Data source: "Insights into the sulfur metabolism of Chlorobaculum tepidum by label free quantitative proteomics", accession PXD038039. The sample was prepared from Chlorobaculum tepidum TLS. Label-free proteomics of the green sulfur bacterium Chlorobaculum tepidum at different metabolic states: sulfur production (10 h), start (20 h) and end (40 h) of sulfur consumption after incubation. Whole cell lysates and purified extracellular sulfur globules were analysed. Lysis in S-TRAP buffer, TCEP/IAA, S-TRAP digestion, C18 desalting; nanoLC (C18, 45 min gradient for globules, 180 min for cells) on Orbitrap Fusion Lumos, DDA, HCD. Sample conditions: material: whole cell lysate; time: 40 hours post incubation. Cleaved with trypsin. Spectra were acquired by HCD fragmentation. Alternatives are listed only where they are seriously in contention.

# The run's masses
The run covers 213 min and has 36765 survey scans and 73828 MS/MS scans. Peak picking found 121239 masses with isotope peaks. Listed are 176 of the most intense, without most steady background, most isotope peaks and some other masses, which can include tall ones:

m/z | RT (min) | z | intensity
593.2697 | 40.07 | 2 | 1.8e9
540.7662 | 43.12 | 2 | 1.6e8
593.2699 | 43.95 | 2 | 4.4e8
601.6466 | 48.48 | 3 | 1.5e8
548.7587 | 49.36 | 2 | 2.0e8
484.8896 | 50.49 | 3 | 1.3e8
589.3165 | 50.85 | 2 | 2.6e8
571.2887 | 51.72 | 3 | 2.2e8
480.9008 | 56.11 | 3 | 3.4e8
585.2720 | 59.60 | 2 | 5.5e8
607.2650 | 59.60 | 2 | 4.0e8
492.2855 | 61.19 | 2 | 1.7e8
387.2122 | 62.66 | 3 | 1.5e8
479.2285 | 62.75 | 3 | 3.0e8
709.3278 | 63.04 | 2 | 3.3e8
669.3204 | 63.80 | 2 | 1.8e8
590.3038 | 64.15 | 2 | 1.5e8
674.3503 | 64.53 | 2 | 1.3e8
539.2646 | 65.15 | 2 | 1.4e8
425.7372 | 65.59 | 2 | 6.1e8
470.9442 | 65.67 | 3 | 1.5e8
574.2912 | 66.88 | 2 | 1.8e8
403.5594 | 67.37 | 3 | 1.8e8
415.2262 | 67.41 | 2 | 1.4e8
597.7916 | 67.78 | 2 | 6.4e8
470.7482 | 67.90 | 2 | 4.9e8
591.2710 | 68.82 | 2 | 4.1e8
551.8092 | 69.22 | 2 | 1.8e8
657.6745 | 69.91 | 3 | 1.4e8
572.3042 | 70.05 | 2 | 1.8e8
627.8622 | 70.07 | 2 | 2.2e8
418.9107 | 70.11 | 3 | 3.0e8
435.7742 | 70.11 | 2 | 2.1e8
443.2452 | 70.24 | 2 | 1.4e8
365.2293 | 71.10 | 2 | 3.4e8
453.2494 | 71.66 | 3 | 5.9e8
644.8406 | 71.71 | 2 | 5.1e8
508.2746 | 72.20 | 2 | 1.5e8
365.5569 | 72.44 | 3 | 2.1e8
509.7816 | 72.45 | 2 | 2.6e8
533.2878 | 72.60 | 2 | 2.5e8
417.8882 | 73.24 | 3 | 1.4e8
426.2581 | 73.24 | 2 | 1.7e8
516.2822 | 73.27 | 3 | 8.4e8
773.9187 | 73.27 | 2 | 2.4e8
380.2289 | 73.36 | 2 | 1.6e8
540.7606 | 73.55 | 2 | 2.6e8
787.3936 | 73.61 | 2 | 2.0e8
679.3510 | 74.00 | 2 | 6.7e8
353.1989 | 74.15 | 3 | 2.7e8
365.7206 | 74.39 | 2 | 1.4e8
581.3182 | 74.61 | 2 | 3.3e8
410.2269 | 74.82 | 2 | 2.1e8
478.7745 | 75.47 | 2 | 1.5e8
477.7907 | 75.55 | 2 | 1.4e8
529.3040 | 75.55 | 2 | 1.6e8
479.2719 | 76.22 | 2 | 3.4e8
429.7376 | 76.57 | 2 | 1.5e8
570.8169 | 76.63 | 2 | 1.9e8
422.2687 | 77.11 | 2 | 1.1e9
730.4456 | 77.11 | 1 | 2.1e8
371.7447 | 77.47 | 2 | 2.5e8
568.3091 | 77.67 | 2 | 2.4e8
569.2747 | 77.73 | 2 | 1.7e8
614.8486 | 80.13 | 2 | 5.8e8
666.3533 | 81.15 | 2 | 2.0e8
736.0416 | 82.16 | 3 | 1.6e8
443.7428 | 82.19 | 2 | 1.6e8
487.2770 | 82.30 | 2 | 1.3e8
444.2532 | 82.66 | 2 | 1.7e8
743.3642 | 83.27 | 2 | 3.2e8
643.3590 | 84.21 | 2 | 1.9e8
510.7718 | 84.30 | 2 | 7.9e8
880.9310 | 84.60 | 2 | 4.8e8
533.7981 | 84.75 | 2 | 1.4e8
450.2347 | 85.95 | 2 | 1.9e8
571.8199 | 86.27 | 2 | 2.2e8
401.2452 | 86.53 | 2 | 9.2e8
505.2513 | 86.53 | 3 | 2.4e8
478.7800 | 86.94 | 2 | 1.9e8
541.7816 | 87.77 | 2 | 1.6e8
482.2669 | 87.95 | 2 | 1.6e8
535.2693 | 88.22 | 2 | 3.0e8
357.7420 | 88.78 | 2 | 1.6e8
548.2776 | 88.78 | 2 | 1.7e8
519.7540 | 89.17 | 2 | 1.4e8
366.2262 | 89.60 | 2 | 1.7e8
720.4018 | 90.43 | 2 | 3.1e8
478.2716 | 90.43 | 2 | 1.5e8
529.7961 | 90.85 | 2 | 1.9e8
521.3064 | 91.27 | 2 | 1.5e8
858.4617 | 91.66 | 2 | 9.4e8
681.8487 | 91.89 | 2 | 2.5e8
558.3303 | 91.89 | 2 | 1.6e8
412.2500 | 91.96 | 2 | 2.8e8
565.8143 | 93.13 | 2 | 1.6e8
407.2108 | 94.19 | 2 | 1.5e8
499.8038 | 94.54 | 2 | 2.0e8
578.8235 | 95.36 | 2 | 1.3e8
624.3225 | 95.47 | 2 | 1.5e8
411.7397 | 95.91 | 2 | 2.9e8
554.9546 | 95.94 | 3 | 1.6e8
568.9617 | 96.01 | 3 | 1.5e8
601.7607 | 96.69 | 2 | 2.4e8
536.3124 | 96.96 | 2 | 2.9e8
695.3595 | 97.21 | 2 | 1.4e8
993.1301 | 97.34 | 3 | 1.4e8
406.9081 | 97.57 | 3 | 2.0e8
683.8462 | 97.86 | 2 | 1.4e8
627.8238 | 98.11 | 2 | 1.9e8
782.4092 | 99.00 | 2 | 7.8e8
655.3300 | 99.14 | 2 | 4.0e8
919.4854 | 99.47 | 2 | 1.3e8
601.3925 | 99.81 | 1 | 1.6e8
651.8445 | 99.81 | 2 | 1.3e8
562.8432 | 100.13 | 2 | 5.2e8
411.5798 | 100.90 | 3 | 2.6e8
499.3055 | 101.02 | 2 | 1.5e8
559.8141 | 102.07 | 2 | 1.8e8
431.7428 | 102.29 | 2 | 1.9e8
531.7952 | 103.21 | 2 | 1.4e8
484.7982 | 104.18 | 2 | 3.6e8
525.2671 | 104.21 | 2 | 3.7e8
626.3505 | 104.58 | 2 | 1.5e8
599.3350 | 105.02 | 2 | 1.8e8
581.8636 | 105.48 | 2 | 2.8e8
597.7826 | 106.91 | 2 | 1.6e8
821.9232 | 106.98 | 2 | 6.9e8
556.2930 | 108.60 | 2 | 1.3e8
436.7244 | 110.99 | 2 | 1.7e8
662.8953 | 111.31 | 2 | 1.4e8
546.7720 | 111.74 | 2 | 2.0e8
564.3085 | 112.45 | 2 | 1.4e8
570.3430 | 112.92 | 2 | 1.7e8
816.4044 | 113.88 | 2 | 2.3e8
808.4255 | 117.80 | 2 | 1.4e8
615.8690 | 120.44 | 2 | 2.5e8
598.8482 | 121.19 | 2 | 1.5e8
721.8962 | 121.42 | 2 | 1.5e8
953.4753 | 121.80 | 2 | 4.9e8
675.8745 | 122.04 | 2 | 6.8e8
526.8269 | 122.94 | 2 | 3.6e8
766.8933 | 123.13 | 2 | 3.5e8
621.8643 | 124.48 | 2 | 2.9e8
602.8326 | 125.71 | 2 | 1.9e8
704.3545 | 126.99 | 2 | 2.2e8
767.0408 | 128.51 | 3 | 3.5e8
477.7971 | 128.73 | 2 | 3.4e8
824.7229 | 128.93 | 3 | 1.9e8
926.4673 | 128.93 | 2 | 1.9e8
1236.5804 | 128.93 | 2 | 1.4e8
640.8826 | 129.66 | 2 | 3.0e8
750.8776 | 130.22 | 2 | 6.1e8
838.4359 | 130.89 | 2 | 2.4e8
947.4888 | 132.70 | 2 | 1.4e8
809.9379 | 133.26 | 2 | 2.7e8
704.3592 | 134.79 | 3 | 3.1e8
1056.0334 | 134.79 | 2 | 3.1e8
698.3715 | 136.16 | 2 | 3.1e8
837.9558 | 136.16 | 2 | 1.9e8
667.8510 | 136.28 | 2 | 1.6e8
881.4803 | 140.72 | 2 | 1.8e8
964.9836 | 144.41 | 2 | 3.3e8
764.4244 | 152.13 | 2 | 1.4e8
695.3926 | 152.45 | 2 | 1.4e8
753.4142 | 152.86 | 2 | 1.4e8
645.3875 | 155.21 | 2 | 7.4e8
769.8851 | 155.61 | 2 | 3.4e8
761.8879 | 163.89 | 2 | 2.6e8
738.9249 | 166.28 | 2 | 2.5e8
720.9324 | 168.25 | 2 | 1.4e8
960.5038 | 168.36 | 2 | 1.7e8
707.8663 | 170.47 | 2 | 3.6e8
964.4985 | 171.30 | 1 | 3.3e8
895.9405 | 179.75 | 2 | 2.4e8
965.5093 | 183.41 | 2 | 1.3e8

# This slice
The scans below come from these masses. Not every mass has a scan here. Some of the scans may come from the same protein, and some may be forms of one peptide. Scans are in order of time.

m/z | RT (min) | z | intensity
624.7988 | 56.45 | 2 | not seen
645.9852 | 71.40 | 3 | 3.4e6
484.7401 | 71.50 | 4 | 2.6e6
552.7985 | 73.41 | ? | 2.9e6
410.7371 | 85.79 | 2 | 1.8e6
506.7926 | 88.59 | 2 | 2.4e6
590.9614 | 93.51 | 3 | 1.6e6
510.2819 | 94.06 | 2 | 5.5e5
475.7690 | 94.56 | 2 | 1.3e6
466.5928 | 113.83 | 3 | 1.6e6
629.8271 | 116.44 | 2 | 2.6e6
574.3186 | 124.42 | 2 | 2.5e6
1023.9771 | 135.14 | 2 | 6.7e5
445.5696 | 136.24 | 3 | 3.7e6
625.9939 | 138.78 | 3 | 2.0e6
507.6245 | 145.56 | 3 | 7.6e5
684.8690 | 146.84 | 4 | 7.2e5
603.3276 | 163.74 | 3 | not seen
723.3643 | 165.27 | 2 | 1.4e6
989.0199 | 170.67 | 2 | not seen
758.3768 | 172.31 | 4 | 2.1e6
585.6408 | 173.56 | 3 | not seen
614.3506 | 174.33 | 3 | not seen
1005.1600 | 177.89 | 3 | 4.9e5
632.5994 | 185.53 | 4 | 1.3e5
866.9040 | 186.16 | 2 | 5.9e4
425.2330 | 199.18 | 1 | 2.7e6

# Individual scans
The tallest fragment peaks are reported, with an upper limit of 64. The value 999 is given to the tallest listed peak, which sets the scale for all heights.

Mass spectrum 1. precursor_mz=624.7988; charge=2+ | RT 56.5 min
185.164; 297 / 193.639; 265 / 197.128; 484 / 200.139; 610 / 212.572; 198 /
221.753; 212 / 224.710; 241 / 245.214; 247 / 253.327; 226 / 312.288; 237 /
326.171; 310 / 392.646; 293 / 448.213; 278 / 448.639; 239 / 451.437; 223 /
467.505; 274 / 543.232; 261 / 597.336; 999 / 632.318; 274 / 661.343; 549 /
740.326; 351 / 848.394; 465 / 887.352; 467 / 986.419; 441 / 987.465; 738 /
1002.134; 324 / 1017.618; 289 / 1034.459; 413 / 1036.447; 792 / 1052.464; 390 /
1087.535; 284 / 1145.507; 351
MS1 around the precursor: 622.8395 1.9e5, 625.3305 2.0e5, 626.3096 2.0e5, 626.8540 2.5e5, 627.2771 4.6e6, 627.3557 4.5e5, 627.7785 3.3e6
Matches: none found

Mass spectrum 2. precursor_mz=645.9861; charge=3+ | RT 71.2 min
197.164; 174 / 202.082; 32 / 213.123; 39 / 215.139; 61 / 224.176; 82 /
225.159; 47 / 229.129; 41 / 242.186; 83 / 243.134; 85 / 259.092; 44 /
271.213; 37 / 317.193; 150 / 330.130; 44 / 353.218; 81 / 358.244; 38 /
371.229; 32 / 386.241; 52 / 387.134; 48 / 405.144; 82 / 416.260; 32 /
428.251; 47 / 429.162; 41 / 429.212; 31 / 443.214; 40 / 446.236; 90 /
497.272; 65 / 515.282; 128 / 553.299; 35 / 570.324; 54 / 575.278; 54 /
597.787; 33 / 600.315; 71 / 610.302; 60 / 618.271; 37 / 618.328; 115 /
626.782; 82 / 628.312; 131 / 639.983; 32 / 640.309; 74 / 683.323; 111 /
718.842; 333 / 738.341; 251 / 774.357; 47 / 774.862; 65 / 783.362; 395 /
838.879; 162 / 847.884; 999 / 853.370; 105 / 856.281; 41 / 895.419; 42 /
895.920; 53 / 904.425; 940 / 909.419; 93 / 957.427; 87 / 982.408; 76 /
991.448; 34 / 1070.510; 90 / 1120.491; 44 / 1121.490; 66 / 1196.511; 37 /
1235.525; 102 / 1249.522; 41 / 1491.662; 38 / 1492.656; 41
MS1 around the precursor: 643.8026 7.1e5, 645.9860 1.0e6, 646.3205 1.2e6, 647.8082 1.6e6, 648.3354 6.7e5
Matches:
- KLEEAINREDYEEAAR (prob. 99%)
Protein: BFN domain-containing protein (CT0265, Q8KFQ7)
What each peak is:
847.884	y(14)++
904.425	y(15)++
783.362	y(13)++
718.842	y(12)++
738.341	y(6)
838.879	y(14)-H2O++
317.193	y(3)
683.323	y(11)++
853.370	y(7)
1235.525	y(10)-NH3
446.236	y(4)
243.134	int. LE
242.186	b(2)
626.782	y(10)++
224.176	b(2)-H2O
353.218	b(3)-H2O
982.408	y(8)
640.309	parent-NH3+++
1121.490	y(9)-NH3
774.862	y(13)-H2O++ isotope
215.139	int. LE-CO
575.278	y(5)
895.920	y(15)-NH3++
774.357	y(13)-H2O++
225.159	b(2)-NH3
259.092	int. EE
330.130	int. EEA
1120.491	y(9)-H2O
895.419	y(15)-H2O++
229.129	y(2)-NH3
443.214	int. LEEA
618.271	y(10)-NH3++
553.299	b(5)-H2O
371.229	b(3)
639.983	parent-H2O+++
429.212	y(4)-NH3

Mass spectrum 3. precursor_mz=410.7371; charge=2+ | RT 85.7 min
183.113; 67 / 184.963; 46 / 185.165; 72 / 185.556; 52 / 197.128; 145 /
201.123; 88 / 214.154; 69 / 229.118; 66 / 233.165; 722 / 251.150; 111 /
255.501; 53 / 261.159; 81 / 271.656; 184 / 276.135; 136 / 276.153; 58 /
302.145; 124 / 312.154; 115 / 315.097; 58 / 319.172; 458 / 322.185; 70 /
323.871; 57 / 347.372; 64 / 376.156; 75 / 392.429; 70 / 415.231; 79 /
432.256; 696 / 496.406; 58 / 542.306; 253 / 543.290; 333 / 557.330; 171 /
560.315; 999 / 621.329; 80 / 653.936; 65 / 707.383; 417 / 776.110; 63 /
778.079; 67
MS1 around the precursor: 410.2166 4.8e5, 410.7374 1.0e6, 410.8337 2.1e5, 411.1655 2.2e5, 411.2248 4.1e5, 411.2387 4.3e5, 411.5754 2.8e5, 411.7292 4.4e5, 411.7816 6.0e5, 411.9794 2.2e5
Matches:
- LFQLSGR (prob. 99%)
Protein: RecBCD enzyme subunit RecC (recC, Q8KDI2)
What each peak is:
560.315	y(5)
233.165	a(2)
432.256	y(4)
319.172	y(3)
707.383	y(6)
543.290	y(5)-NH3
542.306	y(5)-H2O
271.656	y(5)-H2O++
276.135	int. FQ
302.145	y(3)-NH3
201.123	int. LS
261.159	b(2)
415.231	y(4)-NH3
183.113	int. LS-H2O

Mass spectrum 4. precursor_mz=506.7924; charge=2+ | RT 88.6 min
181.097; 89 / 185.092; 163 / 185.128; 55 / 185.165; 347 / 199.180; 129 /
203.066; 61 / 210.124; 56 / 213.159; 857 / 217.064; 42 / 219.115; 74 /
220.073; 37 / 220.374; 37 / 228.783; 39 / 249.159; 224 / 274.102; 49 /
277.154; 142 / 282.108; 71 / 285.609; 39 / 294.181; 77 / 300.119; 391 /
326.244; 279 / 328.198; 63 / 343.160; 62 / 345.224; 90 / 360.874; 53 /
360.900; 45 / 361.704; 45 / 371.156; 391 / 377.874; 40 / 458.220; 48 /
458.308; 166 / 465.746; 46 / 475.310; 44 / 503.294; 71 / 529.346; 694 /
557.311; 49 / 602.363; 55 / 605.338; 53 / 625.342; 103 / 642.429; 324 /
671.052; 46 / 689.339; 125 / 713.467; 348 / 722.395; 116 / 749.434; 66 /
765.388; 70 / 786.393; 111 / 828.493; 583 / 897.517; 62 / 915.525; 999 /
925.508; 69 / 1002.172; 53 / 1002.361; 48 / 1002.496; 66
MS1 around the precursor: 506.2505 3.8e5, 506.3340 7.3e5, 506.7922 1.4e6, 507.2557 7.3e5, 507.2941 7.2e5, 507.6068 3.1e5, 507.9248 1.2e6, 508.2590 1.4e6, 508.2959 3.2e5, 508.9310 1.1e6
Matches:
- PSDAIAIAVR (prob. 99%)
Protein: BFN domain-containing protein (CT0265, Q8KFQ7)
What each peak is:
915.525	y(9)
529.346	y(5)
828.493	y(8)
300.119	b(3)
371.156	b(4)
713.467	y(7)
642.429	y(6)
458.308	y(4)
185.092	b(2)
345.224	y(3)
282.108	b(3)-H2O
328.198	y(3)-NH3
343.160	a(4)
897.517	y(9)-H2O
203.066	int. SD
185.128	int. AI
274.102	int. SDA

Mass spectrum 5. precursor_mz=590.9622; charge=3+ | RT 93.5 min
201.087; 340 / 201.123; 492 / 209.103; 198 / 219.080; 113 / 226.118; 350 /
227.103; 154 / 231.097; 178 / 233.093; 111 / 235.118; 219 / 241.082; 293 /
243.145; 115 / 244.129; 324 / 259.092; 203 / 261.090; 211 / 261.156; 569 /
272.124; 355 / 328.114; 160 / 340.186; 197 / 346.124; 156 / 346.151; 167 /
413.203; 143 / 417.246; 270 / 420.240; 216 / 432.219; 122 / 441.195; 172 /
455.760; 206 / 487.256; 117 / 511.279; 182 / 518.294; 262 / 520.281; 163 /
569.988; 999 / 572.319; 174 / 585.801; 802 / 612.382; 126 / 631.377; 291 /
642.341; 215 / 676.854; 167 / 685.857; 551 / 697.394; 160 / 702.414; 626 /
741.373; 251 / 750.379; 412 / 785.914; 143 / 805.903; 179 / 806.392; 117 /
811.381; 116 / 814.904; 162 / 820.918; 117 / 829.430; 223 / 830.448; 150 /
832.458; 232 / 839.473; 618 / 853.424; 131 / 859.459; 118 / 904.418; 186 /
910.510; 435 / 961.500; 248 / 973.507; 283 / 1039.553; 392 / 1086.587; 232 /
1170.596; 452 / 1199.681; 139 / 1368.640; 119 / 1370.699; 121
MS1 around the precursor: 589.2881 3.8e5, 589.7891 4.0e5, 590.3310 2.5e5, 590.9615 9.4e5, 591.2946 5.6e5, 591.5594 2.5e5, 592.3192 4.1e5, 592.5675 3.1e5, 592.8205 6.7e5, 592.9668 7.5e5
Matches:
- AAEESLMEAHALTGVNK (prob. 99%)
Protein: Multidrug resistance protein, FusA/NodT family (CT1286, Q8KCX1)
What each peak is:
585.801	y(11)++
702.414	y(7)
839.473	y(8)
261.156	y(2)
685.857	y(13)++
201.123	int. SL
1170.596	y(11)
910.510	y(9)
750.379	y(14)++
1039.553	y(10)
272.124	b(3)
201.087	int. AE
244.129	a(3)
241.082	int. EE-H2O
631.377	y(6)
417.246	y(4)
518.294	y(5)
741.373	y(14)-H2O++
420.240	y(8)++
642.341	y(12)++
261.090	int. ME
455.760	y(9)++
259.092	int. EE
209.103	int. AH
511.279	y(10)-H2O++
805.903	y(15)-H2O++
231.097	int. EE-CO
676.854	y(13)-H2O++
520.281	y(10)++
814.904	y(15)++
328.114	int. EES-H2O
346.124	int. EES
1370.699	y(13)
806.392	y(15)-NH3++
243.145	y(2)-H2O
233.093	int. ME-CO

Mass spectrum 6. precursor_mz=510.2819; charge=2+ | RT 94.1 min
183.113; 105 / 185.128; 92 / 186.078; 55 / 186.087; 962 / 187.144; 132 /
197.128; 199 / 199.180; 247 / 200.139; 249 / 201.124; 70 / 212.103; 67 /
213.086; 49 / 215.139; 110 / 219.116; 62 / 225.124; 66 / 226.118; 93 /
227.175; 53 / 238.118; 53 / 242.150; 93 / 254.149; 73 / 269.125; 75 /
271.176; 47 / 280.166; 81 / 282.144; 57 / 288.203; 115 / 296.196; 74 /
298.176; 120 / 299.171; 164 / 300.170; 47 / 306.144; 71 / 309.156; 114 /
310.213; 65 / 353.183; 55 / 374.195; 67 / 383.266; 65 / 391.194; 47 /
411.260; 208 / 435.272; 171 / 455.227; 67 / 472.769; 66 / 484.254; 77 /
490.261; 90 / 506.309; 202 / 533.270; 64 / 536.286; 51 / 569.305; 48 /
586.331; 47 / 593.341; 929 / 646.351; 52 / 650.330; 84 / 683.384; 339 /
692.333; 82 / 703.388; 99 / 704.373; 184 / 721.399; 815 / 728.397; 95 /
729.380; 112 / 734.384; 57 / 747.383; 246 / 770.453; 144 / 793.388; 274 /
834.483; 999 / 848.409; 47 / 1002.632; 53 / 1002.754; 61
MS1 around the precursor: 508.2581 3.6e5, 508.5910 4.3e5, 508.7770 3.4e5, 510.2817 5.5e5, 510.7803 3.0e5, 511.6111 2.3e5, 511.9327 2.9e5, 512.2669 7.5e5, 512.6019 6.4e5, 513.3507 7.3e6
Matches:
- GQLQSAFLR (prob. 90%)
Protein: RecBCD enzyme subunit RecC (recC, Q8KDI2)
What each peak is:
834.483	y(7)
186.087	b(2)
593.341	y(5)
721.399	y(6)
506.309	y(4)
704.373	y(6)-NH3
435.272	y(3)
299.171	b(3)
288.203	y(2)
703.388	y(6)-H2O
242.150	int. QL
306.144	int. SAF
472.769	y(8)-H2O++
282.144	b(3)-NH3
271.176	a(3)

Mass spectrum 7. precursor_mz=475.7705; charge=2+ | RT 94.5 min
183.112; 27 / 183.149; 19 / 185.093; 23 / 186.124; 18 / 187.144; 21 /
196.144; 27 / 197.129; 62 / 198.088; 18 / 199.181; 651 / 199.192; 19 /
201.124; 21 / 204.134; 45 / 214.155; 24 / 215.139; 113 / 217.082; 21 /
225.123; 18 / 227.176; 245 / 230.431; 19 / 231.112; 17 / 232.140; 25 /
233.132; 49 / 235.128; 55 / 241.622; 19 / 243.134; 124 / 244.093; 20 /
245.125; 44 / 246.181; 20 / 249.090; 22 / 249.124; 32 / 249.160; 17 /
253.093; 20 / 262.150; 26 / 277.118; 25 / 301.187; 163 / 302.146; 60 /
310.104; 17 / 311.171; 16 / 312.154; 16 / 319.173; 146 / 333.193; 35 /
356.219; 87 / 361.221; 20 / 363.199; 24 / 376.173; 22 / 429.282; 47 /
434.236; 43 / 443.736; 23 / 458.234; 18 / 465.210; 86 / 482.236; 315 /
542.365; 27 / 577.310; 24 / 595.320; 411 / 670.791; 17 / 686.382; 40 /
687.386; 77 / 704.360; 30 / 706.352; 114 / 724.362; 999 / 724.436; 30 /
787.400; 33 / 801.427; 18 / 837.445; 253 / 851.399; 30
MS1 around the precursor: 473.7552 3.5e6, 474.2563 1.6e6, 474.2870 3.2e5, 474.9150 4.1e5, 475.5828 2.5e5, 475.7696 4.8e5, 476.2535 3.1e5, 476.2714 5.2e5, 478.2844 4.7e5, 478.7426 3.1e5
Matches:
- LLELYGSR (prob. 99%)
Protein: RecBCD enzyme subunit RecC (recC, Q8KDI2)
What each peak is:
724.362	y(6)
199.181	a(2)
595.320	y(5)
482.236	y(4)
837.445	y(7)
227.176	b(2)
319.173	y(3)
243.134	int. LE
706.352	y(6)-H2O
215.139	int. LE-CO
356.219	b(3)
465.210	y(4)-NH3
302.146	y(3)-NH3
245.125	y(2)-NH3
262.150	y(2)
577.310	y(5)-H2O
241.622	y(4)++
225.123	int. LE-H2O

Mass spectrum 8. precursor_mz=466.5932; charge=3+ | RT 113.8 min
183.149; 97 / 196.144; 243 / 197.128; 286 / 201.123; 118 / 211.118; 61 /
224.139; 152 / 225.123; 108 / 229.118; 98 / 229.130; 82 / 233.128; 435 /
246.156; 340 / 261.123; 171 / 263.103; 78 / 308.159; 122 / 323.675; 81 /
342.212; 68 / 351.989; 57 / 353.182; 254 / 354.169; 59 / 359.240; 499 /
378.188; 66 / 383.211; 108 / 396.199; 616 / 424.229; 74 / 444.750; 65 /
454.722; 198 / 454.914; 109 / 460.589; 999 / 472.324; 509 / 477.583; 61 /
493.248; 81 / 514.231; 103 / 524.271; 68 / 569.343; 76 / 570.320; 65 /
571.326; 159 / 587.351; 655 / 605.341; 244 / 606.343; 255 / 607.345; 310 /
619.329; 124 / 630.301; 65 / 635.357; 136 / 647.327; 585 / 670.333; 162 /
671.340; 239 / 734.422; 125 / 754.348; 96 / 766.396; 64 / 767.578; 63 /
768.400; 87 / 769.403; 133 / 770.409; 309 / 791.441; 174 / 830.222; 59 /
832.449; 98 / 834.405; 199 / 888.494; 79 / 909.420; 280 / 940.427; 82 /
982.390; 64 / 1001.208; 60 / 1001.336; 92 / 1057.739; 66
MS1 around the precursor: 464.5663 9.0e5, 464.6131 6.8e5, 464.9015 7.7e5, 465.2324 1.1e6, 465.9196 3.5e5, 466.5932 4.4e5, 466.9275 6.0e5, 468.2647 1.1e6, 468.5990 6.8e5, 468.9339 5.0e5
Matches:
- QQRPPGFDLLAR (prob. 99%)
Protein: RecBCD enzyme subunit RecC (recC, Q8KDI2)
What each peak is:
460.589	parent-H2O+++
587.351	y(5)
396.199	b(3)-NH3
647.327	b(6)-NH3
472.324	y(4)
359.240	y(3)
246.156	y(2)
909.420	b(8)-NH3
454.722	b(8)-H2O++
791.441	y(7)
571.326	y(10)++
635.357	y(11)++
734.422	y(6)
201.123	int. DL-CO
514.231	int. PPGFD
229.118	int. DL
229.130	a(2)
493.248	b(4)-NH3
323.675	b(6)-H2O++
888.494	y(8)
263.103	int. FD
569.343	y(5)-H2O
342.212	y(3)-NH3
444.750	y(8)++
570.320	y(5)-NH3

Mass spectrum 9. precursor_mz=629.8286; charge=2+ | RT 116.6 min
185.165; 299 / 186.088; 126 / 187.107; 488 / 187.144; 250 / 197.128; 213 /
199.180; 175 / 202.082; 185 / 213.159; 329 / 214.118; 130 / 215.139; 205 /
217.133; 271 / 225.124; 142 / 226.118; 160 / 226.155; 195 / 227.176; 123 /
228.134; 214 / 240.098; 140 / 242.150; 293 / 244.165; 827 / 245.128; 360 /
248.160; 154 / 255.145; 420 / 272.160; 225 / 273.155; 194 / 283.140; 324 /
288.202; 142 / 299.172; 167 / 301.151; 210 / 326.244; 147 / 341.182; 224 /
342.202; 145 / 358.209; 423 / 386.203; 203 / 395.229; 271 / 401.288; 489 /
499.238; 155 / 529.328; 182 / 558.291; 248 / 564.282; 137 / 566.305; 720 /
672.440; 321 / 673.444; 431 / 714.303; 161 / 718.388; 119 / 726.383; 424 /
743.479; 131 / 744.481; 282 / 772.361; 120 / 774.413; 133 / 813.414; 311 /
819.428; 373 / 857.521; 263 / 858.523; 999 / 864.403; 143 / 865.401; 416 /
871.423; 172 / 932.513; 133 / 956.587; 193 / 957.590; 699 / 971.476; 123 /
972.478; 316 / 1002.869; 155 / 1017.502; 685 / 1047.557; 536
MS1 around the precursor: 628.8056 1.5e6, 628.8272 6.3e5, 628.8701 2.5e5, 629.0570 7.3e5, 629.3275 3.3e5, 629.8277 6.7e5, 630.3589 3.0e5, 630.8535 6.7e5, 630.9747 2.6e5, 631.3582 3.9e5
Matches:
- LQGFSPAYFTK (prob. 99%)
Protein: RecBCD enzyme subunit RecC (recC, Q8KDI2)
What each peak is:
1017.502	y(9)
726.383	y(6)
813.414	y(7)
242.150	b(2)
395.229	y(3)
558.291	y(4)
299.172	b(3)
248.160	y(2)
225.124	b(2)-NH3
564.282	y(10)-H2O++

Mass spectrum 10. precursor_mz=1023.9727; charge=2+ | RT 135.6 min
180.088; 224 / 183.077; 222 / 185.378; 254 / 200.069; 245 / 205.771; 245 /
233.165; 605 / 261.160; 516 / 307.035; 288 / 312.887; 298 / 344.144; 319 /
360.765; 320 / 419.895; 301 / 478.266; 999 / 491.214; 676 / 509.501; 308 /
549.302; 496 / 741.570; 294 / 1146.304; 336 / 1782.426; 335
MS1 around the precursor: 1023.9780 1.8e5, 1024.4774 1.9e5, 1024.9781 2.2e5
Matches: none found

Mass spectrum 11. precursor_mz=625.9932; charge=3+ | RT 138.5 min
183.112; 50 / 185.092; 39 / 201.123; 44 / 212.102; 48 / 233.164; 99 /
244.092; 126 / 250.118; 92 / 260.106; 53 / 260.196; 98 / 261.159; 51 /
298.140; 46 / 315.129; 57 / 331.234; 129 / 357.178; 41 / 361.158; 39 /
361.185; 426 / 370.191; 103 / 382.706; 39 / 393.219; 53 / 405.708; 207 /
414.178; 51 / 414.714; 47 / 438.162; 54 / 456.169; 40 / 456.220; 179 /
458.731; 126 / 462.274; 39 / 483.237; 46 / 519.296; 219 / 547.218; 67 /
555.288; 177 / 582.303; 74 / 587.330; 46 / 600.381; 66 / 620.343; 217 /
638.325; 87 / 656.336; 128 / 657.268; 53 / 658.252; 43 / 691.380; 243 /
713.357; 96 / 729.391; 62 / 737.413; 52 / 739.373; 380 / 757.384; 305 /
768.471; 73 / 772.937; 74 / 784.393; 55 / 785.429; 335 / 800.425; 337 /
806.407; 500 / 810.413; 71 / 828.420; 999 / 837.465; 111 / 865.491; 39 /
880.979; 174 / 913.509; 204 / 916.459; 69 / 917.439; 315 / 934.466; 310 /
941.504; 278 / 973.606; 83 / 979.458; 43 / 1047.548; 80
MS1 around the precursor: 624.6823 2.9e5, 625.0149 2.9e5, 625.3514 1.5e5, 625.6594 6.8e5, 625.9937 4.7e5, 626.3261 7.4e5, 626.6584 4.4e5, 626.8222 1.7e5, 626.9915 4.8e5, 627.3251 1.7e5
Matches: unknown
Part of the spectrum fits: RPSDVTTAIQDATGMALK, 3+, precursor 625.66. Ions: y(2) 260.196, y(3) 331.234, b(4) 456.220, y(4) 462.274, y(5) 519.296, b(5) 555.288, y(6) 620.343, b(6) 656.336, y(7) 691.380, b(7) 757.384, y(8) 806.407, b(8) 828.420, y(9) 934.466, b(9) 941.504, y(10) 1047.548

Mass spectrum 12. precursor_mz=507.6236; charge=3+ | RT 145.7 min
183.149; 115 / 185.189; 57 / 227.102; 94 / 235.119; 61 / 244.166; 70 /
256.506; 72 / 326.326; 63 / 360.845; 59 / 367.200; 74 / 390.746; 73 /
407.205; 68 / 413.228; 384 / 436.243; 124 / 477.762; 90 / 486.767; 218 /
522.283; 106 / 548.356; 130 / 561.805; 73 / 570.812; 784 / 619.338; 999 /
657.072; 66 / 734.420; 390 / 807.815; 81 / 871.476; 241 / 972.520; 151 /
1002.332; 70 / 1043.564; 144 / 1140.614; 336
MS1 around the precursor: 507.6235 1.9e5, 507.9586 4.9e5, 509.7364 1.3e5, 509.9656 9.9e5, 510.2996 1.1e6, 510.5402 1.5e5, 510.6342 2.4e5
Matches:
- GLLPPATHGELLFR (prob. 99%)
Protein: RecBCD enzyme subunit RecC (recC, Q8KDI2)
What each peak is:
619.338	y(11)++
570.812	y(10)++
734.420	y(6)
413.228	y(11)+++
1140.614	y(10)
871.476	y(7)
486.767	y(8)++
972.520	y(8)
1043.564	y(9)
548.356	y(4)
436.243	y(7)++
522.283	y(9)++
477.762	y(8)-H2O++
367.200	int. PPAT
561.805	y(10)-H2O++
407.205	int. PATH

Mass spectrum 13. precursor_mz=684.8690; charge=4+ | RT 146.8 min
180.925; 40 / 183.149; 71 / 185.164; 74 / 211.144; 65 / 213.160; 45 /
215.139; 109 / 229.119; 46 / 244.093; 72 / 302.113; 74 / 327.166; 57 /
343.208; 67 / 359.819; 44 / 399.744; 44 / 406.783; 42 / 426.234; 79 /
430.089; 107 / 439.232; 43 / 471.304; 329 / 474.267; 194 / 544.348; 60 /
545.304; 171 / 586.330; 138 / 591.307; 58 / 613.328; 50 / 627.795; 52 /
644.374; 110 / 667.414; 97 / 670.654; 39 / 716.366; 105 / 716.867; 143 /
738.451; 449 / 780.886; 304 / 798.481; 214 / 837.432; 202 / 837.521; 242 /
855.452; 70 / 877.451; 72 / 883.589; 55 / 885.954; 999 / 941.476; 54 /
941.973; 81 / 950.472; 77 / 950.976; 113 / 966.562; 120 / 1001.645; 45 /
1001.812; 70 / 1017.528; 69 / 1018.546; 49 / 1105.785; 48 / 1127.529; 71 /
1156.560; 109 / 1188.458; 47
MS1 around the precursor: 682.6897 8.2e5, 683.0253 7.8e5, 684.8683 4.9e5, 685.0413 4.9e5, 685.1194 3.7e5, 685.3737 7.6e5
Matches:
- LGLKPSAAVEPLEEREPFEVAGLER (prob. 90%)
Protein: RecBCD enzyme subunit RecC (recC, Q8KDI2)
What each peak is:
885.954	y(15)++
738.451	b(8)
780.886	y(13)++
837.521	b(9)
837.432	y(14)++
474.267	y(4)
545.304	y(5)
716.867	y(12)++ isotope
966.562	b(10)
950.976	y(16)++ isotope
644.374	y(6)
716.366	y(12)++
667.414	b(7)
941.973	y(16)-H2O++ isotope
426.234	int. PSAAV
950.472	y(16)++
183.149	int. PL-CO
1017.528	y(9)
211.144	int. PL
327.166	int. PSAA
941.476	y(16)-H2O++
229.119	int. VE
Likely co-fragmented peptide: ELNKEAGLWDVLVDPARK, 3+, precursor 685.04. Ions: y(4) 471.304, y(5) 586.330, y(7) 798.481, b(8) 855.452, b(10) 1156.560

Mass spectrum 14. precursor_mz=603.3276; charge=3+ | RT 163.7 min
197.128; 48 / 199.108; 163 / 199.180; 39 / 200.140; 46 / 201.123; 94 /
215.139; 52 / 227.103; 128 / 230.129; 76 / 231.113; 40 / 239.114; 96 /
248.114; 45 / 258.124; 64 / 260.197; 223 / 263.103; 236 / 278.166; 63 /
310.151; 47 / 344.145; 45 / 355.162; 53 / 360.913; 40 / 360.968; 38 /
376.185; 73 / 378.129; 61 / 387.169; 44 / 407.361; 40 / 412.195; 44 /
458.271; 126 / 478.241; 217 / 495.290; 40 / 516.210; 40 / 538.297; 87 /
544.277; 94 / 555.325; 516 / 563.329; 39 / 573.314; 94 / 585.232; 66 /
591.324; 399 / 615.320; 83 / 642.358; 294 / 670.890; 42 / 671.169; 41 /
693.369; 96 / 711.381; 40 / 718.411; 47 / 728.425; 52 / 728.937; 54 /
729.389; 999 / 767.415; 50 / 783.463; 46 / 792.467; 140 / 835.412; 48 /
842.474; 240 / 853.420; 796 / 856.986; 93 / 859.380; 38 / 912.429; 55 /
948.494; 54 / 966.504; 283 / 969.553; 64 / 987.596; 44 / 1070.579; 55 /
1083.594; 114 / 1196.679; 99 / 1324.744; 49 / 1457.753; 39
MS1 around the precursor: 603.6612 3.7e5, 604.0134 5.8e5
Matches:
- HTAPALFDLLSSPPVSR (prob. 99%)
Protein: RecBCD enzyme subunit RecC (recC, Q8KDI2)
What each peak is:
729.389	y(7)
853.420	b(8)
555.325	y(5)
591.324	b(6)
642.358	y(6)
966.504	b(9)
842.474	y(8)
263.103	int. FD
478.241	b(5)
458.271	y(4)
239.114	b(2)
573.314	b(6)-H2O
201.123	int. LS
544.277	int. PALFD
538.297	y(5)-NH3
376.185	int. LFD
278.166	y(5)++
1070.579	y(10)
948.494	b(9)-H2O
197.128	int. PV
835.412	b(8)-H2O
310.151	b(3)
711.381	y(7)-H2O
563.329	a(6)

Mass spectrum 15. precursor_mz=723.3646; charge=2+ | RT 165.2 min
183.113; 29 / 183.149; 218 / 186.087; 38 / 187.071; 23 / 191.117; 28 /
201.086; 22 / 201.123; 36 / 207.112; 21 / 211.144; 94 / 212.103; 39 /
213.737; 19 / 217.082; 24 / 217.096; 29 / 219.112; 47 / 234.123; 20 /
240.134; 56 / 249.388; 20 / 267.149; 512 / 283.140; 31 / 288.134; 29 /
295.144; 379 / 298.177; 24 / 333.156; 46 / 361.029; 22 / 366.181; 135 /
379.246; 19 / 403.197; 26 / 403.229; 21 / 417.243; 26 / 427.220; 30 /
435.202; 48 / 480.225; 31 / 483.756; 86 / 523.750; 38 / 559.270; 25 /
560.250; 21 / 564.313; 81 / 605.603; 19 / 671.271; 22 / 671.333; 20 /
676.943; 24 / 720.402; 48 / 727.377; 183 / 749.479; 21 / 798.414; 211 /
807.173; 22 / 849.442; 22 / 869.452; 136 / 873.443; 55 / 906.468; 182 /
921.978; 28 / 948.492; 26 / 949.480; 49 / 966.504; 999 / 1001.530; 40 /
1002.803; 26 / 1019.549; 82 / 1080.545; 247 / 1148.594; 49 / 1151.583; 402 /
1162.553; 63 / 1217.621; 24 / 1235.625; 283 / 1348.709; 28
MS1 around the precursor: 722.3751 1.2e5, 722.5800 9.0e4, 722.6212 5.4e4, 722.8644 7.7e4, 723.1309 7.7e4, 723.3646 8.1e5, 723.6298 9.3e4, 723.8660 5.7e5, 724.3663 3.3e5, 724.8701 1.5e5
Matches:
- FFANPAAYFLER (prob. 99%)
Protein: RecBCD enzyme subunit RecC (recC, Q8KDI2)
What each peak is:
966.504	y(8)
267.149	a(2)
1151.583	y(10)
295.144	b(2)
1080.545	y(9)
798.414	y(6)
727.377	y(5)
869.452	y(7)
366.181	b(3)
483.756	y(8)++
564.313	y(4)
240.134	int. PAA
949.480	y(8)-NH3
219.112	int. FA
333.156	int. FAN
212.103	int. NP
186.087	int. AN
283.140	int. ANP
480.225	b(4)
191.117	int. FA-CO
948.492	y(8)-H2O
403.197	int. PAAY
417.243	y(3)
559.270	b(5)-H2O
560.250	b(5)-NH3

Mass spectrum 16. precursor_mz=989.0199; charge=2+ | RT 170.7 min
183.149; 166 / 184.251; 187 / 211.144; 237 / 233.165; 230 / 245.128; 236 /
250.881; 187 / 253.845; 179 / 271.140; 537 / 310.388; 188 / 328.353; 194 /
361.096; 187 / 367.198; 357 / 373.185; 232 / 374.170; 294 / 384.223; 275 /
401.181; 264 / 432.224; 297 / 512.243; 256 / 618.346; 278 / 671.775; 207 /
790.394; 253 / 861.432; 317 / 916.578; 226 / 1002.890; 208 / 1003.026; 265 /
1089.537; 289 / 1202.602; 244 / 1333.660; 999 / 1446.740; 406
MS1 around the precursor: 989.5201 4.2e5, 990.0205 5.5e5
Matches:
- LFNGVLPFEVAGDAETLGK (prob. 90%)
Protein: RecBCD enzyme subunit RecC (recC, Q8KDI2)
What each peak is:
1333.660	y(13)
271.140	int. NGV
1446.740	y(14)
861.432	y(9)
432.224	b(4)
374.170	int. PFE
1089.537	y(11)
618.346	y(6)
384.223	int. NGVL
790.394	y(8)
233.165	a(2)

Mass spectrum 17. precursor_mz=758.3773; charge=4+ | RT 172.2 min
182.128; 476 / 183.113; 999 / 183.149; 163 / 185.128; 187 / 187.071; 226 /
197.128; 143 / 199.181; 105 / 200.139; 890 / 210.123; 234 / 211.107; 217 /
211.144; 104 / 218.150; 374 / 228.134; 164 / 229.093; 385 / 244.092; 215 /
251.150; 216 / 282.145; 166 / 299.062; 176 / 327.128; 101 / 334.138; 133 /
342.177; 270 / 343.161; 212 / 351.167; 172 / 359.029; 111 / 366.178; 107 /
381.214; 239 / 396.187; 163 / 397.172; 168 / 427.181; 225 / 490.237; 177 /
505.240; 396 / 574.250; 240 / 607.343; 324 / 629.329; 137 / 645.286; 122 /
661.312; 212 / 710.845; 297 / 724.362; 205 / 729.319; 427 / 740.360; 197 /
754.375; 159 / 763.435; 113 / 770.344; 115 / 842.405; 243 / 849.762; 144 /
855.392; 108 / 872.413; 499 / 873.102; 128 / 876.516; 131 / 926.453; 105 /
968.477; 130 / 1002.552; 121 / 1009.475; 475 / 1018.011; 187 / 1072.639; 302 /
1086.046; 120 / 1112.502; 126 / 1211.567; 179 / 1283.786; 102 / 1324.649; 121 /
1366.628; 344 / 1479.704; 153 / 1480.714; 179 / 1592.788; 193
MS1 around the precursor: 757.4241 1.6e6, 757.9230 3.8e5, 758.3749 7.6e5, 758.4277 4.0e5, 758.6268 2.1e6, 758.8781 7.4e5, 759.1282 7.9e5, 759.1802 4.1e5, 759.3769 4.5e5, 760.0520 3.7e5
Matches:
- QVADAFDLHVNEVLIDELHNETFYAK (prob. 90%)
Protein: BFN domain-containing protein (CT0265, Q8KFQ7)
What each peak is:
200.139	a(2)
872.413	y(7)
1009.475	y(8)
729.319	b(7)-H2O
505.240	y(8)++
218.150	y(2)
1366.628	y(11)
710.845	b(13)-H2O++
842.405	b(8)-H2O
381.214	y(3)
210.123	b(2)-H2O
187.071	int. AD
211.107	b(2)-NH3
251.150	int. LH
244.092	int. NE
343.161	int. VNE
661.312	b(12)-H2O++
724.362	y(18)+++
740.360	y(12)++
1592.788	y(13)
1480.714	y(12) isotope
490.237	b(9)-H2O++
397.172	b(4)-NH3
282.145	b(3)-NH3
228.134	b(2)
396.187	b(4)-H2O
1479.704	y(12)
629.329	y(5)
334.138	int. DAF
873.102	y(22)+++
1086.046	y(18)++
855.392	y(7)-NH3
366.178	int. DLH

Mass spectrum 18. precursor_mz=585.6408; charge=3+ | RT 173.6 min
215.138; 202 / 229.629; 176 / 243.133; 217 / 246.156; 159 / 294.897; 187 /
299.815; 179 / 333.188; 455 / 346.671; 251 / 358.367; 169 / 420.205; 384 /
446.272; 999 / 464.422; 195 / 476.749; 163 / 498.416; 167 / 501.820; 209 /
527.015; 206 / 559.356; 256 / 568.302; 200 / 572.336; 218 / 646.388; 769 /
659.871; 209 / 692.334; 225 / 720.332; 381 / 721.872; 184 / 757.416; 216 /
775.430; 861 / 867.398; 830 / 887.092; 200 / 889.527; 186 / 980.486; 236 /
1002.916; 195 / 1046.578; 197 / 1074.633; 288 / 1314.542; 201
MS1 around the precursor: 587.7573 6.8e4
Matches:
- GDDRYLFLESLLSAR (prob. 99%)
Protein: RecBCD enzyme subunit RecC (recC, Q8KDI2)
What each peak is:
446.272	y(4)
775.430	y(7)
867.398	b(7)
646.388	y(6)
333.188	y(3)
720.332	b(6)
559.356	y(5)
980.486	b(8)
692.334	a(6)
243.133	int. LE
757.416	y(7)-H2O
215.138	int. LE-CO
246.156	y(2)

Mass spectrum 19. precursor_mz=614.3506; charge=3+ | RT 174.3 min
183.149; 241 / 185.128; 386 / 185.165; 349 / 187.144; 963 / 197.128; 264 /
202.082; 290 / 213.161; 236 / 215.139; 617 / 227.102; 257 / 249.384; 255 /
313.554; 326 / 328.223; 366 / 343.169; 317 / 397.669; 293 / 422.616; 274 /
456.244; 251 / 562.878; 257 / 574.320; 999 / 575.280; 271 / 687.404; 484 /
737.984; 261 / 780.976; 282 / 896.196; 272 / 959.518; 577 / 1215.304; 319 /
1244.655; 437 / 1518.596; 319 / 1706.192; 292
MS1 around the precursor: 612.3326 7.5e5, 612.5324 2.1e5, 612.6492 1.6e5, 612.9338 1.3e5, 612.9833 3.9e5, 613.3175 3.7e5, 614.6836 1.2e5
Matches:
- TLLVAVGEVSNALAQVEK (prob. 90%)
Protein: Multidrug resistance protein, FusA/NodT family (CT1286, Q8KCX1)
What each peak is:
574.320	y(5)
187.144	a(2)
215.139	b(2)
959.518	y(9)
687.404	y(6)
1244.655	y(12)
185.128	int. AL
328.223	b(3)
185.165	int. LV-CO
202.082	int. SN
197.128	b(2)-H2O
213.161	int. LV

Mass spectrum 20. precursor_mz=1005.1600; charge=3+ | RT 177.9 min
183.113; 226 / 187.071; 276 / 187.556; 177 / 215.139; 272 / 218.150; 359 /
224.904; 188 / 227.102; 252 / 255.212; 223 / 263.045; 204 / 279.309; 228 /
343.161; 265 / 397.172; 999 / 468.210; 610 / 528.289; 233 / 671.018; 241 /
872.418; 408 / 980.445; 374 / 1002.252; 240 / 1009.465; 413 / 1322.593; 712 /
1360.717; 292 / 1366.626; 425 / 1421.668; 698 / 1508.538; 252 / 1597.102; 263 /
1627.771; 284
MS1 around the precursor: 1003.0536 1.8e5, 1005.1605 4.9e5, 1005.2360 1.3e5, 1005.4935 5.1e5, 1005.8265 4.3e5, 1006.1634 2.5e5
Against scan 17, this peptide measures about 17.02 Da lighter. The peaks in common include scan 17's y(2), y(7), y(8) and y(11).
Matches:
- [-17.0265]-QVADAFDLHVNEVLIDELHNETFYAK (prob. 90%)
Protein: BFN domain-containing protein (CT0265, Q8KFQ7)
What each peak is:
397.172	b(4)
1322.593	b(12)
1421.668	b(13)
468.210	b(5)
1366.626	y(11)
1009.465	y(8)
872.418	y(7)
980.445	b(9)
218.150	y(2)
187.071	int. AD
343.161	int. VNE
183.113	a(2)

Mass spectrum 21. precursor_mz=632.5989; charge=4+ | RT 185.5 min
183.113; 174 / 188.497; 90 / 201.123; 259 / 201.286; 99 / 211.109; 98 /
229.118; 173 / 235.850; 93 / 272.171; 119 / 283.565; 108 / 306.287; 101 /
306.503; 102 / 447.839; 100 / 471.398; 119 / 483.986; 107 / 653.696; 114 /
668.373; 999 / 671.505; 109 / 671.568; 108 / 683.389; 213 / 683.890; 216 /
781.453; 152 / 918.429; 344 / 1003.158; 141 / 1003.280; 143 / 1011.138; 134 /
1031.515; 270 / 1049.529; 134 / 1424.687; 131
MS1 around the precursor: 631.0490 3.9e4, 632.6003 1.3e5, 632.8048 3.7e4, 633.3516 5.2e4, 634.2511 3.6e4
Matches:
- EVEVLHDNLLDLLDKLPGLEPR (prob. 90%)
Protein: RecBCD enzyme subunit RecC (recC, Q8KDI2)
What each peak is:
668.373	y(6)
918.429	b(8)-H2O
1031.515	b(9)-H2O
201.123	a(2)
683.890	y(12)++ isotope
683.389	y(12)++
229.118	b(2)
781.453	y(7)
1049.529	b(9)
272.171	y(2)
211.109	b(2)-H2O

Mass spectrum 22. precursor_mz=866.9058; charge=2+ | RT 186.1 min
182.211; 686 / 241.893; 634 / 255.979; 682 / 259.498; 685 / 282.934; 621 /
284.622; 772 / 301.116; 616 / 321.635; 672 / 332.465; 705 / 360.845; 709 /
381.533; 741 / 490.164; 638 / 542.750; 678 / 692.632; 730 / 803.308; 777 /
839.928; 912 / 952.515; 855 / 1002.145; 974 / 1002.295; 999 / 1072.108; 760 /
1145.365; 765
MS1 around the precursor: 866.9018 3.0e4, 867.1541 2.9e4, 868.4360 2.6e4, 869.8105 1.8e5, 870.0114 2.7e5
Matches: not identified

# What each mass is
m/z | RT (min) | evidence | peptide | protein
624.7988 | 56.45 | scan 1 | unassigned | -
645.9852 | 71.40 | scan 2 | KLEEAINREDYEEAAR | BFN domain-containing protein (Q8KFQ7)
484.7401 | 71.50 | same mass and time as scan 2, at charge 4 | KLEEAINREDYEEAAR | BFN domain-containing protein (Q8KFQ7)
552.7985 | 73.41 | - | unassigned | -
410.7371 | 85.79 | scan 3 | LFQLSGR | recC
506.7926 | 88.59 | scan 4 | PSDAIAIAVR | BFN domain-containing protein (Q8KFQ7)
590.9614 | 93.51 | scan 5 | AAEESLMEAHALTGVNK | Multidrug resistance protein, FusA/NodT family (Q8KCX1)
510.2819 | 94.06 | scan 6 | GQLQSAFLR | recC
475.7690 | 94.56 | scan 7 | LLELYGSR | recC
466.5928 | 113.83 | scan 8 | QQRPPGFDLLAR | recC
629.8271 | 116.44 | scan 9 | LQGFSPAYFTK | recC
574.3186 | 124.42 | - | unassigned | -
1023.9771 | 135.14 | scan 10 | unassigned | -
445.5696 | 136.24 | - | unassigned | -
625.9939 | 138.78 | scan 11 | unassigned | -
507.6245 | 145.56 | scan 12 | GLLPPATHGELLFR | recC
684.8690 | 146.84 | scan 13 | LGLKPSAAVEPLEEREPFEVAGLER | recC
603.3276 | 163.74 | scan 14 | HTAPALFDLLSSPPVSR | recC
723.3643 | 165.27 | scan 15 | FFANPAAYFLER | recC
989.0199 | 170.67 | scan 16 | LFNGVLPFEVAGDAETLGK | recC
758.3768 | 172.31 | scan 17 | QVADAFDLHVNEVLIDELHNETFYAK | BFN domain-containing protein (Q8KFQ7)
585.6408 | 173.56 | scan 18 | GDDRYLFLESLLSAR | recC
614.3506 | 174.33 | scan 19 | TLLVAVGEVSNALAQVEK | Multidrug resistance protein, FusA/NodT family (Q8KCX1)
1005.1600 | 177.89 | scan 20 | [-17.0265]-QVADAFDLHVNEVLIDELHNETFYAK | BFN domain-containing protein (Q8KFQ7)
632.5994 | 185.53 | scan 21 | EVEVLHDNLLDLLDKLPGLEPR | recC
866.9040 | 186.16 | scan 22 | unassigned | -
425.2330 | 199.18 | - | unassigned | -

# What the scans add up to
- Scans 2, 4, 17 and 20: 3 peptides of BFN domain-containing protein (CT0265, Q8KFQ7). These scans cover residues 66-91, 107-116 and 173-188 of its 204 residues.
- Scans 3, 6, 7, 8, 9, 12, 13, 14, 15, 16, 18 and 21: 12 peptides of RecBCD enzyme subunit RecC (recC, Q8KDI2). These scans cover residues 125-131, 179-187, 342-363, 415-439, 501-519, 644-655, 666-680, 733-743, 792-803, 805-829 and 857-870 of its 1065 residues.
- Scans 5 and 19: 2 peptides of Multidrug resistance protein, FusA/NodT family (CT1286, Q8KCX1). These scans cover residues 299-315 and 384-401 of its 475 residues.